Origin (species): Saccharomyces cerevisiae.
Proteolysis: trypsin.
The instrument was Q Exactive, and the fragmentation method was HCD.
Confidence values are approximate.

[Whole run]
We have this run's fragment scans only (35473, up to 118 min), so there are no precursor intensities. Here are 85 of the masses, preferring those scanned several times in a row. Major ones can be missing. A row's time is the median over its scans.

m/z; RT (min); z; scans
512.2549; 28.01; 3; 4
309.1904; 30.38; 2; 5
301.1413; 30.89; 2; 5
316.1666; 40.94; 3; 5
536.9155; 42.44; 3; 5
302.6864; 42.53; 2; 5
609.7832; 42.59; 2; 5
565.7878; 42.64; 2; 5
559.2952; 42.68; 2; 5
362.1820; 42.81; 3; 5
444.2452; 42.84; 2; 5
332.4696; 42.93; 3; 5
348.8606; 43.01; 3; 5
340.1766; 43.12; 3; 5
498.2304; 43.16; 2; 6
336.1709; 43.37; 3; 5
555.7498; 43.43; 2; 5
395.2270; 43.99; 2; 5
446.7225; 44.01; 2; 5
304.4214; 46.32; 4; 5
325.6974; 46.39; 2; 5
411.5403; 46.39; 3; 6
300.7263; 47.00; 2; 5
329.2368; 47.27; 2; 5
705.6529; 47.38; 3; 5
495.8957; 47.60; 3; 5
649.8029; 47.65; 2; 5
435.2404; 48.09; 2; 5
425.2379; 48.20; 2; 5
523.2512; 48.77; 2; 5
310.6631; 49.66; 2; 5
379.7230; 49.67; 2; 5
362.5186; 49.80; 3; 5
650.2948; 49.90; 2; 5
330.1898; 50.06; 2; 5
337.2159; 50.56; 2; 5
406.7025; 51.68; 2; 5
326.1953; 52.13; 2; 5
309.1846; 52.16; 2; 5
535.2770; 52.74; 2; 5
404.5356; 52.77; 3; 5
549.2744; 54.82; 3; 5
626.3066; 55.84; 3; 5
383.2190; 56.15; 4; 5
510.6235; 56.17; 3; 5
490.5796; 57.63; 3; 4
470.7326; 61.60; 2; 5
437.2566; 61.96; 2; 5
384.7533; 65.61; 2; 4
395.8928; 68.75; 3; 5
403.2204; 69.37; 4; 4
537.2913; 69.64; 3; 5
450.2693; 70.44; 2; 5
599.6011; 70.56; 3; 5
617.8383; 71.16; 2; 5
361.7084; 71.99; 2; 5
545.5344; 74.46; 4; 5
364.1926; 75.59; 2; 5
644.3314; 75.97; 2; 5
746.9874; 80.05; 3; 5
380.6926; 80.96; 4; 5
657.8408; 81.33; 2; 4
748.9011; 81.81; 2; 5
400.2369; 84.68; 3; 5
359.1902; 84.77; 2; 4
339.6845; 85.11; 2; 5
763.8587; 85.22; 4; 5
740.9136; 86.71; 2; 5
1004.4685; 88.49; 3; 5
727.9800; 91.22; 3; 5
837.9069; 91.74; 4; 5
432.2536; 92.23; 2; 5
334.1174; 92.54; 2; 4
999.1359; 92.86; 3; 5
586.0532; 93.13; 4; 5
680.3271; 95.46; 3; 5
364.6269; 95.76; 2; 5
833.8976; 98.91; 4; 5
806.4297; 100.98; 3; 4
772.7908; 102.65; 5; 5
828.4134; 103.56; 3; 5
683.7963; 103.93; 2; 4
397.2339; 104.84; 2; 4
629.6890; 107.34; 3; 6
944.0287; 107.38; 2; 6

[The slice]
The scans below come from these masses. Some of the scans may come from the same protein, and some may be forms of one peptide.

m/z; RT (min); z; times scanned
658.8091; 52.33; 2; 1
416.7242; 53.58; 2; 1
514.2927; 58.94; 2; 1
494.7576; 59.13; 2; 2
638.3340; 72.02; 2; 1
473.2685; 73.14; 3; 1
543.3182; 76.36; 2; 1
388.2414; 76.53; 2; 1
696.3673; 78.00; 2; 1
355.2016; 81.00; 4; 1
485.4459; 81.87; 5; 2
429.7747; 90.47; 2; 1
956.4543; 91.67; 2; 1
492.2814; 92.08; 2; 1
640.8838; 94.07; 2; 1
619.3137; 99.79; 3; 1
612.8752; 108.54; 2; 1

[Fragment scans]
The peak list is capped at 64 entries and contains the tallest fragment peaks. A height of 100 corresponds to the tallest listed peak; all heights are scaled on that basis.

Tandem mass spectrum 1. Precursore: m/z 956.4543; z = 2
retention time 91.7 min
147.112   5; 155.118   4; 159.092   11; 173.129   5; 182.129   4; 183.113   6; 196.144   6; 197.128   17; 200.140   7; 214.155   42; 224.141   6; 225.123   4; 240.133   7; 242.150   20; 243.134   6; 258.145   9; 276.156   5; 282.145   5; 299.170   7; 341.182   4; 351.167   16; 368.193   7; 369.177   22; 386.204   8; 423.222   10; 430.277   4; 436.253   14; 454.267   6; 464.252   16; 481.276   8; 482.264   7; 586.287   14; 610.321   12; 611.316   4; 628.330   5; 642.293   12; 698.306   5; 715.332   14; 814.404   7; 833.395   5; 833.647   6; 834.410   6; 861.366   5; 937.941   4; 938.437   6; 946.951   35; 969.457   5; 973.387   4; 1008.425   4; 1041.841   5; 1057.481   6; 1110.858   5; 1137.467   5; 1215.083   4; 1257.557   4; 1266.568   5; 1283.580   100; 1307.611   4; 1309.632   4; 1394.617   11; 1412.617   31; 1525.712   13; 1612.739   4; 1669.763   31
Candidate peptides: no peptide assigned

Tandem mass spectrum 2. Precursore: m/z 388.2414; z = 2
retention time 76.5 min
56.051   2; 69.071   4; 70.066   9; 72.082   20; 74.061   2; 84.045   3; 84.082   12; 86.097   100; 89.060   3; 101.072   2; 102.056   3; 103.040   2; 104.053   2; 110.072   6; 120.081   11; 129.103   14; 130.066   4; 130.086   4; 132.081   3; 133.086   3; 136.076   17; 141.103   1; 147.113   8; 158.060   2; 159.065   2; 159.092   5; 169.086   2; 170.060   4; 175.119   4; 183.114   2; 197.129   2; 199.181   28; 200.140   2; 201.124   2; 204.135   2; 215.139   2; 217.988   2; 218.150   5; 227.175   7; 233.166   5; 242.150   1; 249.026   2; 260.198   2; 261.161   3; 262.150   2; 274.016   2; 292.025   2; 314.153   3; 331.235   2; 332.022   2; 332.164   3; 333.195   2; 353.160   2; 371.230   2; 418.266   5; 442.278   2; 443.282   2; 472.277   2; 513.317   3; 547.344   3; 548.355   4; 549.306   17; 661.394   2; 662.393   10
Candidate peptides:
  ILMSLAK (prob. 99%)
Peak labels:
56.051   2 none; 69.071   4 none; 70.066   9 none; 72.082   20 none; 74.061   2 none; 84.045   3 none; 84.082   12 K-NH3 immonium; 86.097   100 L/I immonium; 89.060   3 none; 101.072   2 none; 102.056   3 none; 103.040   2 none; 104.053   2 M immonium; 110.072   6 none; 120.081   11 none; 129.103   14 y1-H2O; 130.066   4 none; 130.086   4 y1-NH3; 132.081   3 none; 133.086   3 none; 136.076   17 none; 141.103   1 none; 147.113   8 y1; 158.060   2 none; 159.065   2 none; 159.092   5 none; 169.086   2 none; 170.060   4 none; 175.119   4 none; 183.114   2 none; 197.129   2 none; 199.181   28 a2; 200.140   2 y2-H2O; 201.124   2 y2-NH3; 204.135   2 none; 215.139   2 none; 217.988   2 none; 218.150   5 y2; 227.175   7 b2; 233.166   5 none; 242.150   1 none; 249.026   2 none; 260.198   2 none; 261.161   3 none; 262.150   2 none; 274.016   2 none; 292.025   2 none; 314.153   3 int(LMS-H2O); 331.235   2 y3; 332.022   2 none; 332.164   3 int(LMS); 333.195   2 none; 353.160   2 none; 371.230   2 none; 418.266   5 y4; 442.278   2 none; 443.282   2 none; 472.277   2 none; 513.317   3 none; 547.344   3 none; 548.355   4 none; 549.306   17 y5; 661.394   2 none; 662.393   10 y6

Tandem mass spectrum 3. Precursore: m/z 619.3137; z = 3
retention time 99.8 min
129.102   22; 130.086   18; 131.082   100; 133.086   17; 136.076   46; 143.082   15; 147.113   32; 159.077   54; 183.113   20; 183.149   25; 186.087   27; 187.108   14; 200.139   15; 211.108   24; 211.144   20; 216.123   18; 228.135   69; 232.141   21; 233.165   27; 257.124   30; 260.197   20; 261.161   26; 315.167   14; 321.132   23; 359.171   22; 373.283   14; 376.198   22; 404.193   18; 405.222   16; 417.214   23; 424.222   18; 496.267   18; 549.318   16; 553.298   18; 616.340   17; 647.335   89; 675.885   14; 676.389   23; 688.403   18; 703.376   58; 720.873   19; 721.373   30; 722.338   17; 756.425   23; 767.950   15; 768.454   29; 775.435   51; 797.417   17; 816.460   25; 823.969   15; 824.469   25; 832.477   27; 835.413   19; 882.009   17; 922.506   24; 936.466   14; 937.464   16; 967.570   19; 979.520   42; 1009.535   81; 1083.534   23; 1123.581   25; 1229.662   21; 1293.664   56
Candidate peptides:
  SAGGAAFPLFTIQM(+15.99)YHK with an M+1 precursor (prob. 98%)
Peak labels:
129.102   22 y1-H2O; 130.086   18 y1-NH3; 131.082   100 a2; 133.086   17 none; 136.076   46 Y immonium; 143.082   15 none; 147.113   32 y1; 159.077   54 b2; 183.113   20 none; 183.149   25 none; 186.087   27 int(AGG); 187.108   14 none; 200.139   15 none; 211.108   24 none; 211.144   20 none; 216.123   18 none; 228.135   69 none; 232.141   21 none; 233.165   27 none; 257.124   30 int(AGGA); 260.197   20 none; 261.161   26 none; 315.167   14 none; 321.132   23 none; 359.171   22 none; 373.283   14 none; 376.198   22 none; 404.193   18 none; 405.222   16 none; 417.214   23 none; 424.222   18 none; 496.267   18 none; 549.318   16 none; 553.298   18 none; 616.340   17 none; 647.335   89 y10++; 675.885   14 none; 676.389   23 none; 688.403   18 none; 703.376   58 none; 720.873   19 y11++; 721.373   30 y11++ iso1; 722.338   17 y5; 756.425   23 none; 767.950   15 none; 768.454   29 none; 775.435   51 none; 797.417   17 none; 816.460   25 none; 823.969   15 none; 824.469   25 none; 832.477   27 none; 835.413   19 y6; 882.009   17 none; 922.506   24 none; 936.466   14 y7; 937.464   16 y7 iso1; 967.570   19 none; 979.520   42 none; 1009.535   81 none; 1083.534   23 y8; 1123.581   25 none; 1229.662   21 y10-CH4SO; 1293.664   56 y10

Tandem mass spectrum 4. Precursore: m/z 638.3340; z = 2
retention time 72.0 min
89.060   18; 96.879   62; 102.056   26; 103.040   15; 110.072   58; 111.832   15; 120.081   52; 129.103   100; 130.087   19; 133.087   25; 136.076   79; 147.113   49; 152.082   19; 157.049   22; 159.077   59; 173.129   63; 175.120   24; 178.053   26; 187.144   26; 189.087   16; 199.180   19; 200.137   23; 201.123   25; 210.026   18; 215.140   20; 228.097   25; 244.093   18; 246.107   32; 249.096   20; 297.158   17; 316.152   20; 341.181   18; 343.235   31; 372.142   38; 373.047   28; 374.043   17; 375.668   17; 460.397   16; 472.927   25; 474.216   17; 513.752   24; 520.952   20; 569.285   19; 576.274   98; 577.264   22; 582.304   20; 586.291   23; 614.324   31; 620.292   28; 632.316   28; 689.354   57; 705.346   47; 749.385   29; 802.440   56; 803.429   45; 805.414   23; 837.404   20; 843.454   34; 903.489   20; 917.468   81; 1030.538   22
Candidate peptides:
  TGSIDLISNNNK (prob. 99%)
Peak labels:
89.060   18 none; 96.879   62 none; 102.056   26 none; 103.040   15 none; 110.072   58 none; 111.832   15 none; 120.081   52 none; 129.103   100 y1-H2O; 130.087   19 y1-NH3; 133.087   25 none; 136.076   79 none; 147.113   49 y1; 152.082   19 none; 157.049   22 none; 159.077   59 b2; 173.129   63 none; 175.120   24 none; 178.053   26 none; 187.144   26 none; 189.087   16 none; 199.180   19 none; 200.137   23 none; 201.123   25 none; 210.026   18 none; 215.140   20 none; 228.097   25 b3-H2O; 244.093   18 none; 246.107   32 b3; 249.096   20 none; 297.158   17 none; 316.152   20 int(SID); 341.181   18 b4-H2O; 343.235   31 none; 372.142   38 none; 373.047   28 none; 374.043   17 none; 375.668   17 none; 460.397   16 none; 472.927   25 none; 474.216   17 b5; 513.752   24 none; 520.952   20 none; 569.285   19 b6-H2O; 576.274   98 y5; 577.264   22 none; 582.304   20 none; 586.291   23 none; 614.324   31 none; 620.292   28 none; 632.316   28 none; 689.354   57 y6; 705.346   47 none; 749.385   29 none; 802.440   56 y7; 803.429   45 none; 805.414   23 none; 837.404   20 none; 843.454   34 none; 903.489   20 none; 917.468   81 y8; 1030.538   22 y9

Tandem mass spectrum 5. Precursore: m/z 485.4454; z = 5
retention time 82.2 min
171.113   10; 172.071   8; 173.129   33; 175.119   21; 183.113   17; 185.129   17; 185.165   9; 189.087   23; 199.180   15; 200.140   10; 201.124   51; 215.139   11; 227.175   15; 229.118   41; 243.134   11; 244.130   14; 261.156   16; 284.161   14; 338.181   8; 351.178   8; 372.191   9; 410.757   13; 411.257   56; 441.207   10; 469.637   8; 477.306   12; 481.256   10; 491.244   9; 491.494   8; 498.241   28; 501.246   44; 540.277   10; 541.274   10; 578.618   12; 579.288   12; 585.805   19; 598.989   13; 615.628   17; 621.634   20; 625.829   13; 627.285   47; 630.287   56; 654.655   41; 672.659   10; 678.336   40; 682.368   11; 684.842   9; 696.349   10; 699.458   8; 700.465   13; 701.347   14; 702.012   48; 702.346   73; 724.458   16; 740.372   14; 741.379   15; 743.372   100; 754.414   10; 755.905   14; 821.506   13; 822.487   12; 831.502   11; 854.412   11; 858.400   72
Candidate peptides: unidentified

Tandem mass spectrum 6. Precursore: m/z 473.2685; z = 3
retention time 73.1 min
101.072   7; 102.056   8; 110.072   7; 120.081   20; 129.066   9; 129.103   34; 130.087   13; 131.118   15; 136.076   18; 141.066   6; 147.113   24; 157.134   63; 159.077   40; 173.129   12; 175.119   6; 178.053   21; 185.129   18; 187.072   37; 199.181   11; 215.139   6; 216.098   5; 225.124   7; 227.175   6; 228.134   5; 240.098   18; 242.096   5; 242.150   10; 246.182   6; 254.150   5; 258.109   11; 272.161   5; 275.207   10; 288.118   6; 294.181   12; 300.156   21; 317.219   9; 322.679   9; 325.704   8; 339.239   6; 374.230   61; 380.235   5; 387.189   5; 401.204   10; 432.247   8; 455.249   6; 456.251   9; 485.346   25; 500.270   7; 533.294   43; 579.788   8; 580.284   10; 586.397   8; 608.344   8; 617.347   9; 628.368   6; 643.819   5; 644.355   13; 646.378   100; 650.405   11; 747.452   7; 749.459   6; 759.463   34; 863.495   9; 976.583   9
Candidate peptides:
  SLENSKLLTD(+57.02)LK (prob. 30%)
  other (prob. 70%)
Peak labels:
101.072   7 none; 102.056   8 E immonium; 110.072   7 none; 120.081   20 none; 129.066   9 none; 129.103   34 y1-H2O; 130.087   13 y1-NH3; 131.118   15 none; 136.076   18 none; 141.066   6 none; 147.113   24 y1; 157.134   63 none; 159.077   40 none; 173.129   12 a2; 175.119   6 none; 178.053   21 none; 185.129   18 none; 187.072   37 none; 199.181   11 none; 215.139   6 none; 216.098   5 none; 225.124   7 none; 227.175   6 none; 228.134   5 none; 240.098   18 none; 242.096   5 none; 242.150   10 none; 246.182   6 none; 254.150   5 none; 258.109   11 none; 272.161   5 none; 275.207   10 none; 288.118   6 none; 294.181   12 none; 300.156   21 none; 317.219   9 none; 322.679   9 none; 325.704   8 none; 339.239   6 none; 374.230   61 none; 380.235   5 y6++; 387.189   5 int(LTD(+57.02)); 401.204   10 none; 432.247   8 y3; 455.249   6 none; 456.251   9 none; 485.346   25 none; 500.270   7 int(LLTD(+57.02)); 533.294   43 y4; 579.788   8 none; 580.284   10 none; 586.397   8 none; 608.344   8 none; 617.347   9 none; 628.368   6 y5-H2O; 643.819   5 none; 644.355   13 none; 646.378   100 y5; 650.405   11 none; 747.452   7 none; 749.459   6 none; 759.463   34 y6; 863.495   9 none; 976.583   9 none

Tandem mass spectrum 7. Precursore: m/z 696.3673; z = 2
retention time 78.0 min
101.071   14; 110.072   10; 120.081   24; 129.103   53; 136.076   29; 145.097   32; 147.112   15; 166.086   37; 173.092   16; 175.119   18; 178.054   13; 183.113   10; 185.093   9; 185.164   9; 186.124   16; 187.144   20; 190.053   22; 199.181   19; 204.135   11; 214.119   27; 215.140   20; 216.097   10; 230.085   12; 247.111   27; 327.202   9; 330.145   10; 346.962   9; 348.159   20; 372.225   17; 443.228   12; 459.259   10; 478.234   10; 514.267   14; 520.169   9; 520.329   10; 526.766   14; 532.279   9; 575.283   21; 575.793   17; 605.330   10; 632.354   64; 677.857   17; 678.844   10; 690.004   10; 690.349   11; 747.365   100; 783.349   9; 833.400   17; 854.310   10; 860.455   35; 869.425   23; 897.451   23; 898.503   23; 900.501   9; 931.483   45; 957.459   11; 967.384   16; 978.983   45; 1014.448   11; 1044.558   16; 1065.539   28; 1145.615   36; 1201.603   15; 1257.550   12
Candidate peptides:
  VM(+15.99)TLALPTSESAR (prob. 99%)
Peak labels:
101.071   14 none; 110.072   10 none; 120.081   24 none; 129.103   53 none; 136.076   29 none; 145.097   32 none; 147.112   15 none; 166.086   37 none; 173.092   16 none; 175.119   18 y1; 178.054   13 none; 183.113   10 b2-CH4SO; 185.093   9 none; 185.164   9 none; 186.124   16 none; 187.144   20 none; 190.053   22 none; 199.181   19 none; 204.135   11 none; 214.119   27 none; 215.140   20 none; 216.097   10 none; 230.085   12 none; 247.111   27 b2; 327.202   9 none; 330.145   10 b3-H2O; 346.962   9 none; 348.159   20 b3; 372.225   17 none; 443.228   12 b4-H2O; 459.259   10 none; 478.234   10 none; 514.267   14 b5-H2O; 520.169   9 none; 520.329   10 none; 526.766   14 none; 532.279   9 b5; 575.283   21 none; 575.793   17 none; 605.330   10 none; 632.354   64 none; 677.857   17 none; 678.844   10 none; 690.004   10 none; 690.349   11 none; 747.365   100 y7; 783.349   9 none; 833.400   17 none; 854.310   10 none; 860.455   35 y8; 869.425   23 none; 897.451   23 none; 898.503   23 none; 900.501   9 none; 931.483   45 y9; 957.459   11 none; 967.384   16 none; 978.983   45 none; 1014.448   11 none; 1044.558   16 y10; 1065.539   28 none; 1145.615   36 y11; 1201.603   15 none; 1257.550   12 none

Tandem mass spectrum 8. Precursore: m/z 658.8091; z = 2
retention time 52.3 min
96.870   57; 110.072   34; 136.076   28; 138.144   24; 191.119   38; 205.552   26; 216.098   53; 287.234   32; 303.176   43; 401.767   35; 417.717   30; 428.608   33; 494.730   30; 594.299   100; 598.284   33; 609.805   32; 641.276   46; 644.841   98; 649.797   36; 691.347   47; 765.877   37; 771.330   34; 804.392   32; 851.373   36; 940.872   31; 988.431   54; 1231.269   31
Candidate peptides:
  NTLHC(+57.02)PVSC(+57.02)TK (prob. 99%)
Peak labels:
96.870   57 none; 110.072   34 H immonium; 136.076   28 none; 138.144   24 none; 191.119   38 none; 205.552   26 none; 216.098   53 b2; 287.234   32 none; 303.176   43 none; 401.767   35 none; 417.717   30 none; 428.608   33 none; 494.730   30 y8++; 594.299   100 y5; 598.284   33 none; 609.805   32 none; 641.276   46 none; 644.841   98 none; 649.797   36 precursor-H2O++; 691.347   47 y6; 765.877   37 none; 771.330   34 none; 804.392   32 b7-H2O; 851.373   36 y7; 940.872   31 none; 988.431   54 y8; 1231.269   31 none

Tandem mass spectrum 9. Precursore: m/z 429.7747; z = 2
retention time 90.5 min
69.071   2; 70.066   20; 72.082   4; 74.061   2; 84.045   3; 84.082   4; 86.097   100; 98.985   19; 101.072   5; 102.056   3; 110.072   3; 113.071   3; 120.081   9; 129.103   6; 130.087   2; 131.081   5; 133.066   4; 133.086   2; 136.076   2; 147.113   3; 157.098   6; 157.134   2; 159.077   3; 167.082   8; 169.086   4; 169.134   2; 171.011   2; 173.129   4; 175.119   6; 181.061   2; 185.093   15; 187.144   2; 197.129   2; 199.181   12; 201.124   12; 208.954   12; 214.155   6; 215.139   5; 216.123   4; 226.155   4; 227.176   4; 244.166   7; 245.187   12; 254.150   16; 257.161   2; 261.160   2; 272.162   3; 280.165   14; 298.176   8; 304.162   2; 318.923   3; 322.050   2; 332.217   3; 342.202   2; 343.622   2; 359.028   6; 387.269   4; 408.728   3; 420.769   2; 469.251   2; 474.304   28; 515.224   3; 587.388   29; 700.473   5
Candidate peptides:
  GTILSLVR (prob. 98%)
Peak labels:
69.071   2 none; 70.066   20 none; 72.082   4 V immonium; 74.061   2 T immonium; 84.045   3 none; 84.082   4 none; 86.097   100 L/I immonium; 98.985   19 none; 101.072   5 none; 102.056   3 none; 110.072   3 none; 113.071   3 none; 120.081   9 none; 129.103   6 none; 130.087   2 none; 131.081   5 a2; 133.066   4 none; 133.086   2 none; 136.076   2 none; 147.113   3 none; 157.098   6 none; 157.134   2 none; 159.077   3 b2; 167.082   8 none; 169.086   4 none; 169.134   2 none; 171.011   2 none; 173.129   4 int(LS-CO); 175.119   6 y1; 181.061   2 none; 185.093   15 none; 187.144   2 int(TI-CO); 197.129   2 int(TI-H2O); 199.181   12 int(IL-CO); 201.124   12 int(LS); 208.954   12 none; 214.155   6 none; 215.139   5 int(TI); 216.123   4 none; 226.155   4 none; 227.176   4 int(IL); 244.166   7 a3; 245.187   12 none; 254.150   16 b3-H2O; 257.161   2 y2-NH3; 261.160   2 none; 272.162   3 b3; 280.165   14 none; 298.176   8 none; 304.162   2 none; 318.923   3 none; 322.050   2 none; 332.217   3 none; 342.202   2 none; 343.622   2 none; 359.028   6 none; 387.269   4 y3; 408.728   3 none; 420.769   2 precursor-H2O++; 469.251   2 none; 474.304   28 y4; 515.224   3 none; 587.388   29 y5; 700.473   5 y6

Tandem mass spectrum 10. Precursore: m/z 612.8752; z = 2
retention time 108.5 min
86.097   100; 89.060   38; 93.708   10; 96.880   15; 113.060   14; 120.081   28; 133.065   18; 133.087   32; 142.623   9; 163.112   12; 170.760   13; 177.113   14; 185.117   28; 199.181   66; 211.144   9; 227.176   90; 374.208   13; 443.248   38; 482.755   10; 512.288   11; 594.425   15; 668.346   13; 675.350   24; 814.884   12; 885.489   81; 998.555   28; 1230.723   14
Candidate peptides:
  LIIPLYFFAK (prob. 90%)
Peak labels:
86.097   100 L/I immonium; 89.060   38 none; 93.708   10 none; 96.880   15 none; 113.060   14 none; 120.081   28 F immonium; 133.065   18 none; 133.087   32 none; 142.623   9 none; 163.112   12 none; 170.760   13 none; 177.113   14 none; 185.117   28 none; 199.181   66 a2; 211.144   9 int(IP); 227.176   90 b2; 374.208   13 int(PLY); 443.248   38 y7++; 482.755   10 none; 512.288   11 y4; 594.425   15 none; 668.346   13 int(PLYFF); 675.350   24 y5; 814.884   12 none; 885.489   81 y7; 998.555   28 none; 1230.723   14 none

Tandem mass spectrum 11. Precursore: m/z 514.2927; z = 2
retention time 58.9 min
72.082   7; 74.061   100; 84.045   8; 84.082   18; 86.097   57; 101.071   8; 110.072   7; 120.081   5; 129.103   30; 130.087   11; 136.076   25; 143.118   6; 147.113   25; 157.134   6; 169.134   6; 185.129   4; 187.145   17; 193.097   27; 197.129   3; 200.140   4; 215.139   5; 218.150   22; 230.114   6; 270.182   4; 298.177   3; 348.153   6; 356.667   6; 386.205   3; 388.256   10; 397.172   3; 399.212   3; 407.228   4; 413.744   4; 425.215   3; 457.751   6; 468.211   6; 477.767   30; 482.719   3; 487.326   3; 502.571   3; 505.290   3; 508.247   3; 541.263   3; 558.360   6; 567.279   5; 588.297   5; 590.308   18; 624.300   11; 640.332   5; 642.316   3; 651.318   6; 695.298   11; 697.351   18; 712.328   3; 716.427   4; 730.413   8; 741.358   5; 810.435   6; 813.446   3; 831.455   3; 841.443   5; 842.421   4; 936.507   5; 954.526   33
Candidate peptides:
  PVDQEKLAK (prob. 99%)
Peak labels:
72.082   7 V immonium; 74.061   100 none; 84.045   8 E-H2O immonium; 84.082   18 K-NH3 immonium; 86.097   57 L/I immonium; 101.071   8 Q immonium; 110.072   7 none; 120.081   5 none; 129.103   30 y1-H2O; 130.087   11 y1-NH3; 136.076   25 none; 143.118   6 none; 147.113   25 y1; 157.134   6 none; 169.134   6 a2; 185.129   4 none; 187.145   17 none; 193.097   27 none; 197.129   3 b2; 200.140   4 y2-H2O; 215.139   5 none; 218.150   22 y2; 230.114   6 none; 270.182   4 none; 298.177   3 none; 348.153   6 none; 356.667   6 none; 386.205   3 int(QEK); 388.256   10 none; 397.172   3 none; 399.212   3 none; 407.228   4 y7-H2O++; 413.744   4 none; 425.215   3 none; 457.751   6 none; 468.211   6 none; 477.767   30 none; 482.719   3 none; 487.326   3 none; 502.571   3 none; 505.290   3 precursor-H2O++; 508.247   3 none; 541.263   3 none; 558.360   6 none; 567.279   5 none; 588.297   5 none; 590.308   18 none; 624.300   11 none; 640.332   5 none; 642.316   3 none; 651.318   6 none; 695.298   11 none; 697.351   18 b6; 712.328   3 none; 716.427   4 y6; 730.413   8 none; 741.358   5 none; 810.435   6 b7; 813.446   3 y7-H2O; 831.455   3 y7; 841.443   5 none; 842.421   4 none; 936.507   5 none; 954.526   33 none

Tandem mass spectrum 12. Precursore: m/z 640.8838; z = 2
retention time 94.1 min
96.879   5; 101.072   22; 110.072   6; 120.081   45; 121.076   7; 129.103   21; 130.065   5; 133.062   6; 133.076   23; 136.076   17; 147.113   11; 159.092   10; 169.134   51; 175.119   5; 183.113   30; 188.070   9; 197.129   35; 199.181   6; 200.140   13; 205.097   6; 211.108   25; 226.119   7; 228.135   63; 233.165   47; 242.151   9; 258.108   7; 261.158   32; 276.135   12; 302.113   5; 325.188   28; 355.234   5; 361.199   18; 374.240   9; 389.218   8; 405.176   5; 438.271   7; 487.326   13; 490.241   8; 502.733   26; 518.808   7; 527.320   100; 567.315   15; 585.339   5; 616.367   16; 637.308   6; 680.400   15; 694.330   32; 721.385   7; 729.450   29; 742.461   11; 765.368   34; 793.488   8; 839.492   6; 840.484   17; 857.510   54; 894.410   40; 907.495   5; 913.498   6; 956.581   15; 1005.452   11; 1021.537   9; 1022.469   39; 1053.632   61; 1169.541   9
Candidate peptides:
  LNPVQLELLNK (prob. 99%)
Peak labels:
96.879   5 none; 101.072   22 Q immonium; 110.072   6 none; 120.081   45 none; 121.076   7 none; 129.103   21 y1-H2O; 130.065   5 none; 133.062   6 none; 133.076   23 none; 136.076   17 none; 147.113   11 y1; 159.092   10 none; 169.134   51 int(PV-CO); 175.119   5 none; 183.113   30 none; 188.070   9 none; 197.129   35 int(PV); 199.181   6 none; 200.140   13 a2; 205.097   6 none; 211.108   25 b2-NH3; 226.119   7 none; 228.135   63 b2; 233.165   47 none; 242.151   9 int(QL); 258.108   7 none; 261.158   32 y2; 276.135   12 none; 302.113   5 none; 325.188   28 b3; 355.234   5 none; 361.199   18 none; 374.240   9 y3; 389.218   8 none; 405.176   5 none; 438.271   7 int(PVQL); 487.326   13 y4; 490.241   8 none; 502.733   26 none; 518.808   7 y9-NH3++; 527.320   100 y9++; 567.315   15 int(PVQLE); 585.339   5 none; 616.367   16 y5; 637.308   6 none; 680.400   15 int(PVQLEL); 694.330   32 none; 721.385   7 none; 729.450   29 y6; 742.461   11 none; 765.368   34 none; 793.488   8 none; 839.492   6 y7-H2O; 840.484   17 y7-NH3; 857.510   54 y7; 894.410   40 none; 907.495   5 none; 913.498   6 none; 956.581   15 y8; 1005.452   11 none; 1021.537   9 none; 1022.469   39 none; 1053.632   61 y9; 1169.541   9 none
Likely co-fragmented peptide: IFQEAGFEWR, 2+, precursor 641.82. Ions: 175.12 is y1, 361.20 is y2, 389.22 is b3, 490.24 is y3, 637.31 is y4, 694.33 is y5, 765.37 is y6, 894.41 is y7, 1022.47 is y8, 1169.54 is y9

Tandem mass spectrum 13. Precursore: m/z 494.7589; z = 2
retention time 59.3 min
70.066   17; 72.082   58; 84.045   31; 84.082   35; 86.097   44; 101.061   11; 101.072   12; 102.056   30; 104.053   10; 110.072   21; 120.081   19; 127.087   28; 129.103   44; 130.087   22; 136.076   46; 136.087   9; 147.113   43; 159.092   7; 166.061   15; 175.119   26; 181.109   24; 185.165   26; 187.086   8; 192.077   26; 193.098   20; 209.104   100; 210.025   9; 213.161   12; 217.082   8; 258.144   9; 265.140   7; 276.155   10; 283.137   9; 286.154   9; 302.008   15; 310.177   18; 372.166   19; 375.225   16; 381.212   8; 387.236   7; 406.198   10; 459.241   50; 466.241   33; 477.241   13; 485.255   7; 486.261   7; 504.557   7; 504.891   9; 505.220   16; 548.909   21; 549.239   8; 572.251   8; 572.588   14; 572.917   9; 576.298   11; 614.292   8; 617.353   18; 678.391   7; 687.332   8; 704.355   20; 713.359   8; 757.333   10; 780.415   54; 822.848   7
Candidate peptides:
  AHYLEVEK (prob. 99%)
Peak labels:
70.066   17 none; 72.082   58 V immonium; 84.045   31 E-H2O immonium; 84.082   35 K-NH3 immonium; 86.097   44 L/I immonium; 101.061   11 none; 101.072   12 none; 102.056   30 E immonium; 104.053   10 none; 110.072   21 H immonium; 120.081   19 none; 127.087   28 none; 129.103   44 y1-H2O; 130.087   22 y1-NH3; 136.076   46 Y immonium; 136.087   9 none; 147.113   43 y1; 159.092   7 none; 166.061   15 none; 175.119   26 none; 181.109   24 a2; 185.165   26 none; 187.086   8 none; 192.077   26 none; 193.098   20 none; 209.104   100 b2; 210.025   9 none; 213.161   12 none; 217.082   8 none; 258.144   9 y2-H2O; 265.140   7 none; 276.155   10 y2; 283.137   9 none; 286.154   9 none; 302.008   15 none; 310.177   18 none; 372.166   19 b3; 375.225   16 y3; 381.212   8 none; 387.236   7 none; 406.198   10 int(YLE); 459.241   50 y7++; 466.241   33 none; 477.241   13 none; 485.255   7 b4; 486.261   7 y4-H2O; 504.557   7 none; 504.891   9 none; 505.220   16 none; 548.909   21 none; 549.239   8 none; 572.251   8 none; 572.588   14 none; 572.917   9 none; 576.298   11 none; 614.292   8 b5; 617.353   18 y5; 678.391   7 none; 687.332   8 none; 704.355   20 none; 713.359   8 b6; 757.333   10 none; 780.415   54 y6; 822.848   7 none

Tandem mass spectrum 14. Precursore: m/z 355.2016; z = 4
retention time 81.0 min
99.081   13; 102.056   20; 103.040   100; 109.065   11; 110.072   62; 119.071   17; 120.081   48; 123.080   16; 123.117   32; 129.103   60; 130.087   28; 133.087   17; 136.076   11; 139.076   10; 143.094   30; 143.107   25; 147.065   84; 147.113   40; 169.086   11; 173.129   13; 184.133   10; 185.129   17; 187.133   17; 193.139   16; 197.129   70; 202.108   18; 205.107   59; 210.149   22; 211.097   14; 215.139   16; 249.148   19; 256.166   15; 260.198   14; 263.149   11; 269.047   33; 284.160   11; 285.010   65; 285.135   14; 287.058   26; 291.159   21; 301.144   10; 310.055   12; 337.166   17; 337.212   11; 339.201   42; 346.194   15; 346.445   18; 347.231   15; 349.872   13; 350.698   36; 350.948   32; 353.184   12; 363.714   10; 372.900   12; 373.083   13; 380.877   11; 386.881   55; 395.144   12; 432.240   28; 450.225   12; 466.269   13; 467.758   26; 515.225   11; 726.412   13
Candidate peptides:
  QLELAHLEHSLK (prob. 99%)
Peak labels:
99.081   13 none; 102.056   20 E immonium; 103.040   100 none; 109.065   11 none; 110.072   62 H immonium; 119.071   17 none; 120.081   48 none; 123.080   16 none; 123.117   32 none; 129.103   60 y1-H2O; 130.087   28 y1-NH3; 133.087   17 none; 136.076   11 none; 139.076   10 none; 143.094   30 none; 143.107   25 none; 147.065   84 none; 147.113   40 y1; 169.086   11 none; 173.129   13 none; 184.133   10 none; 185.129   17 none; 187.133   17 none; 193.139   16 none; 197.129   70 none; 202.108   18 none; 205.107   59 none; 210.149   22 none; 211.097   14 none; 215.139   16 none; 249.148   19 none; 256.166   15 none; 260.198   14 y2; 263.149   11 none; 269.047   33 none; 284.160   11 none; 285.010   65 none; 285.135   14 none; 287.058   26 none; 291.159   21 none; 301.144   10 none; 310.055   12 none; 337.166   17 none; 337.212   11 none; 339.201   42 none; 346.194   15 none; 346.445   18 none; 347.231   15 y3; 349.872   13 y9+++; 350.698   36 precursor-H2O++++; 350.948   32 precursor-NH3++++; 353.184   12 b3-H2O; 363.714   10 y6++; 372.900   12 none; 373.083   13 none; 380.877   11 none; 386.881   55 none; 395.144   12 none; 432.240   28 y7++; 450.225   12 none; 466.269   13 b4-H2O; 467.758   26 b8++; 515.225   11 none; 726.412   13 y6

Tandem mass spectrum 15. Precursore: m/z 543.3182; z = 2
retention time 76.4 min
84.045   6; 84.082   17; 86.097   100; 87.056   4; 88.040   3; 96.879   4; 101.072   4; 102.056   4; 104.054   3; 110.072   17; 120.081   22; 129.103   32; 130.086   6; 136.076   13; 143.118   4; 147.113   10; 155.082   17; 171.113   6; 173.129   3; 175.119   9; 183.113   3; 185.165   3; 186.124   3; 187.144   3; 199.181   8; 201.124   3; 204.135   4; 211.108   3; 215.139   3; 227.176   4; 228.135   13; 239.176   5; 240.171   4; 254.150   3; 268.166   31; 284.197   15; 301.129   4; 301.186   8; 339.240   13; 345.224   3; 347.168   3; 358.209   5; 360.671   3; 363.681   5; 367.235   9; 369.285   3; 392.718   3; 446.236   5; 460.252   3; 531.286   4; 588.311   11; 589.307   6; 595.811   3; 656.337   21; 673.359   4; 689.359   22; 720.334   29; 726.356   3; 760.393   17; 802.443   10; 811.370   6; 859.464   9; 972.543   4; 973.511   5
Candidate peptides:
  LGLLTGANAAGK (prob. 99%)
Peak labels:
84.045   6 none; 84.082   17 K-NH3 immonium; 86.097   100 L/I immonium; 87.056   4 N immonium; 88.040   3 none; 96.879   4 none; 101.072   4 none; 102.056   4 none; 104.054   3 none; 110.072   17 none; 120.081   22 none; 129.103   32 y1-H2O; 130.086   6 y1-NH3; 136.076   13 none; 143.118   4 a2; 147.113   10 y1; 155.082   17 none; 171.113   6 b2; 173.129   3 none; 175.119   9 none; 183.113   3 none; 185.165   3 none; 186.124   3 y2-H2O; 187.144   3 none; 199.181   8 none; 201.124   3 none; 204.135   4 y2; 211.108   3 none; 215.139   3 none; 227.176   4 none; 228.135   13 none; 239.176   5 none; 240.171   4 none; 254.150   3 none; 268.166   31 none; 284.197   15 b3; 301.129   4 none; 301.186   8 none; 339.240   13 none; 345.224   3 none; 347.168   3 none; 358.209   5 none; 360.671   3 none; 363.681   5 none; 367.235   9 none; 369.285   3 none; 392.718   3 y9-H2O++; 446.236   5 none; 460.252   3 y5; 531.286   4 y6; 588.311   11 y7; 589.307   6 none; 595.811   3 none; 656.337   21 none; 673.359   4 none; 689.359   22 y8; 720.334   29 none; 726.356   3 none; 760.393   17 none; 802.443   10 y9; 811.370   6 none; 859.464   9 none; 972.543   4 y11; 973.511   5 none

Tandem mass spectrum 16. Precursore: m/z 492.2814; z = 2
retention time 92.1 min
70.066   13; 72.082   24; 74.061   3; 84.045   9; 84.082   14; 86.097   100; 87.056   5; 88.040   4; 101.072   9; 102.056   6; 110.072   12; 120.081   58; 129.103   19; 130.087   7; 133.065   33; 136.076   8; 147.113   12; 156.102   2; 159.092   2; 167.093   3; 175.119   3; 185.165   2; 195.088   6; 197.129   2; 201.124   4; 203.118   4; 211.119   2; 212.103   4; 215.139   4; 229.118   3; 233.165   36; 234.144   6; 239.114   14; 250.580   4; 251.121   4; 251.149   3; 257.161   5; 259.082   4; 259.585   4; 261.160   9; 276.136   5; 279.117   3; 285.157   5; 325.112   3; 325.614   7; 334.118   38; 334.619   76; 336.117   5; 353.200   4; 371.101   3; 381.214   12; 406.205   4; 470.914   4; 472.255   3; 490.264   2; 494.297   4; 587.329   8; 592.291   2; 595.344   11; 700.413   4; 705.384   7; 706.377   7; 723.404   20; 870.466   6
Candidate peptides:
  LFQTIFSK (prob. 99%)
Peak labels:
70.066   13 none; 72.082   24 none; 74.061   3 T immonium; 84.045   9 Q-NH3 immonium; 84.082   14 K-NH3 immonium; 86.097   100 L/I immonium; 87.056   5 none; 88.040   4 none; 101.072   9 Q immonium; 102.056   6 none; 110.072   12 none; 120.081   58 F immonium; 129.103   19 y1-H2O; 130.087   7 y1-NH3; 133.065   33 none; 136.076   8 none; 147.113   12 y1; 156.102   2 none; 159.092   2 none; 167.093   3 none; 175.119   3 none; 185.165   2 none; 195.088   6 none; 197.129   2 int(TI-H2O); 201.124   4 none; 203.118   4 none; 211.119   2 none; 212.103   4 none; 215.139   4 int(TI); 229.118   3 none; 233.165   36 a2; 234.144   6 y2; 239.114   14 none; 250.580   4 none; 251.121   4 none; 251.149   3 none; 257.161   5 none; 259.082   4 none; 259.585   4 none; 261.160   9 b2; 276.136   5 int(FQ); 279.117   3 none; 285.157   5 none; 325.112   3 none; 325.614   7 none; 334.118   38 none; 334.619   76 none; 336.117   5 none; 353.200   4 y6-H2O++; 371.101   3 none; 381.214   12 y3; 406.205   4 none; 470.914   4 none; 472.255   3 b4-H2O; 490.264   2 b4; 494.297   4 y4; 587.329   8 none; 592.291   2 none; 595.344   11 y5; 700.413   4 none; 705.384   7 none; 706.377   7 y6-NH3; 723.404   20 y6; 870.466   6 y7

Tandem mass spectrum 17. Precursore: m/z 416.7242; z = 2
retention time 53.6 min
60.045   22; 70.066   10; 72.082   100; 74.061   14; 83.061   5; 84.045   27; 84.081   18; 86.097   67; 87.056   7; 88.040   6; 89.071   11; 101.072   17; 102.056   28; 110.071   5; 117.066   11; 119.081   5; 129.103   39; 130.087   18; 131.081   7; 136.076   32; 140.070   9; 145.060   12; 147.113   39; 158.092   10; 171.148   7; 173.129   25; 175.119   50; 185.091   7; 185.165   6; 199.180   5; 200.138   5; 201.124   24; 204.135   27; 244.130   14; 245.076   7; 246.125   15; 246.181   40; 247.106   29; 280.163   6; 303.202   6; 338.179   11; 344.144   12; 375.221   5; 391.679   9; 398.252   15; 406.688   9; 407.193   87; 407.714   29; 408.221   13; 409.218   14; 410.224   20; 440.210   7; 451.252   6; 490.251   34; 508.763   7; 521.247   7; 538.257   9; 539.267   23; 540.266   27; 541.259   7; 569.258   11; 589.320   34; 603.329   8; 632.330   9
Candidate peptides:
  SGVVEDVK (prob. 95%)
  QTLDEVK (prob. 5%)
Different peptides fit this precursor.
Peak labels for the leading candidate:
60.045   22 a1; 70.066   10 none; 72.082   100 V immonium; 74.061   14 none; 83.061   5 none; 84.045   27 E-H2O immonium; 84.081   18 K-NH3 immonium; 86.097   67 none; 87.056   7 none; 88.040   6 D immonium; 89.071   11 none; 101.072   17 none; 102.056   28 E immonium; 110.071   5 none; 117.066   11 a2; 119.081   5 none; 129.103   39 y1-H2O; 130.087   18 y1-NH3; 131.081   7 none; 136.076   32 none; 140.070   9 none; 145.060   12 b2; 147.113   39 y1; 158.092   10 none; 171.148   7 none; 173.129   25 none; 175.119   50 none; 185.091   7 none; 185.165   6 none; 199.180   5 none; 200.138   5 none; 201.124   24 none; 204.135   27 none; 244.130   14 b3; 245.076   7 none; 246.125   15 none; 246.181   40 y2; 247.106   29 none; 280.163   6 none; 303.202   6 none; 338.179   11 none; 344.144   12 int(VED); 375.221   5 none; 391.679   9 none; 398.252   15 none; 406.688   9 none; 407.193   87 none; 407.714   29 none; 408.221   13 none; 409.218   14 none; 410.224   20 none; 440.210   7 none; 451.252   6 none; 490.251   34 y4; 508.763   7 none; 521.247   7 none; 538.257   9 none; 539.267   23 none; 540.266   27 none; 541.259   7 none; 569.258   11 b6-H2O; 589.320   34 y5; 603.329   8 none; 632.330   9 none

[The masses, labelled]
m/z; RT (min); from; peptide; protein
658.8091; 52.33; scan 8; NTLHC(+57.02)PVSC(+57.02)TK; PCM1
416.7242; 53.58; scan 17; SGVVEDVK; MRN1
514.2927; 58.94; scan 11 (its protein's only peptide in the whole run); PVDQEKLAK; BTT1 (rests on one peptide)
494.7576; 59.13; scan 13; AHYLEVEK; BFR2
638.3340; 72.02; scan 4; TGSIDLISNNNK; YEL043W
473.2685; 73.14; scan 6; SLENSKLLTD(+57.02)LK (only a guess); YEL043W, if the peptide is right
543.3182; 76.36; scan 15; LGLLTGANAAGK; MSH6
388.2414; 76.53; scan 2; ILMSLAK; GNP1
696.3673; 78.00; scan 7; VM(+15.99)TLALPTSESAR; SFB2
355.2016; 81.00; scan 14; QLELAHLEHSLK; PCM1
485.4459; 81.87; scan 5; no label; -
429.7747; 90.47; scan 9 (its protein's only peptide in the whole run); GTILSLVR; KTR4 (rests on one peptide)
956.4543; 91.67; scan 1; no label; -
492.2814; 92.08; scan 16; LFQTIFSK; SIN4
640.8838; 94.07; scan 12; LNPVQLELLNK; MEX67
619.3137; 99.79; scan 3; SAGGAAFPLFTIQM(+15.99)YHK with an M+1 precursor; TPO3 (or a close relative)
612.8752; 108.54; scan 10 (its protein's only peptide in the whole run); LIIPLYFFAK; TDA9 (rests on one peptide)

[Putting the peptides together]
- Scans 8 and 14: 2 peptides of Phosphoacetylglucosamine mutase (PCM1, P38628). These scans cover residues 334-345 and 364-374 of its 557 residues.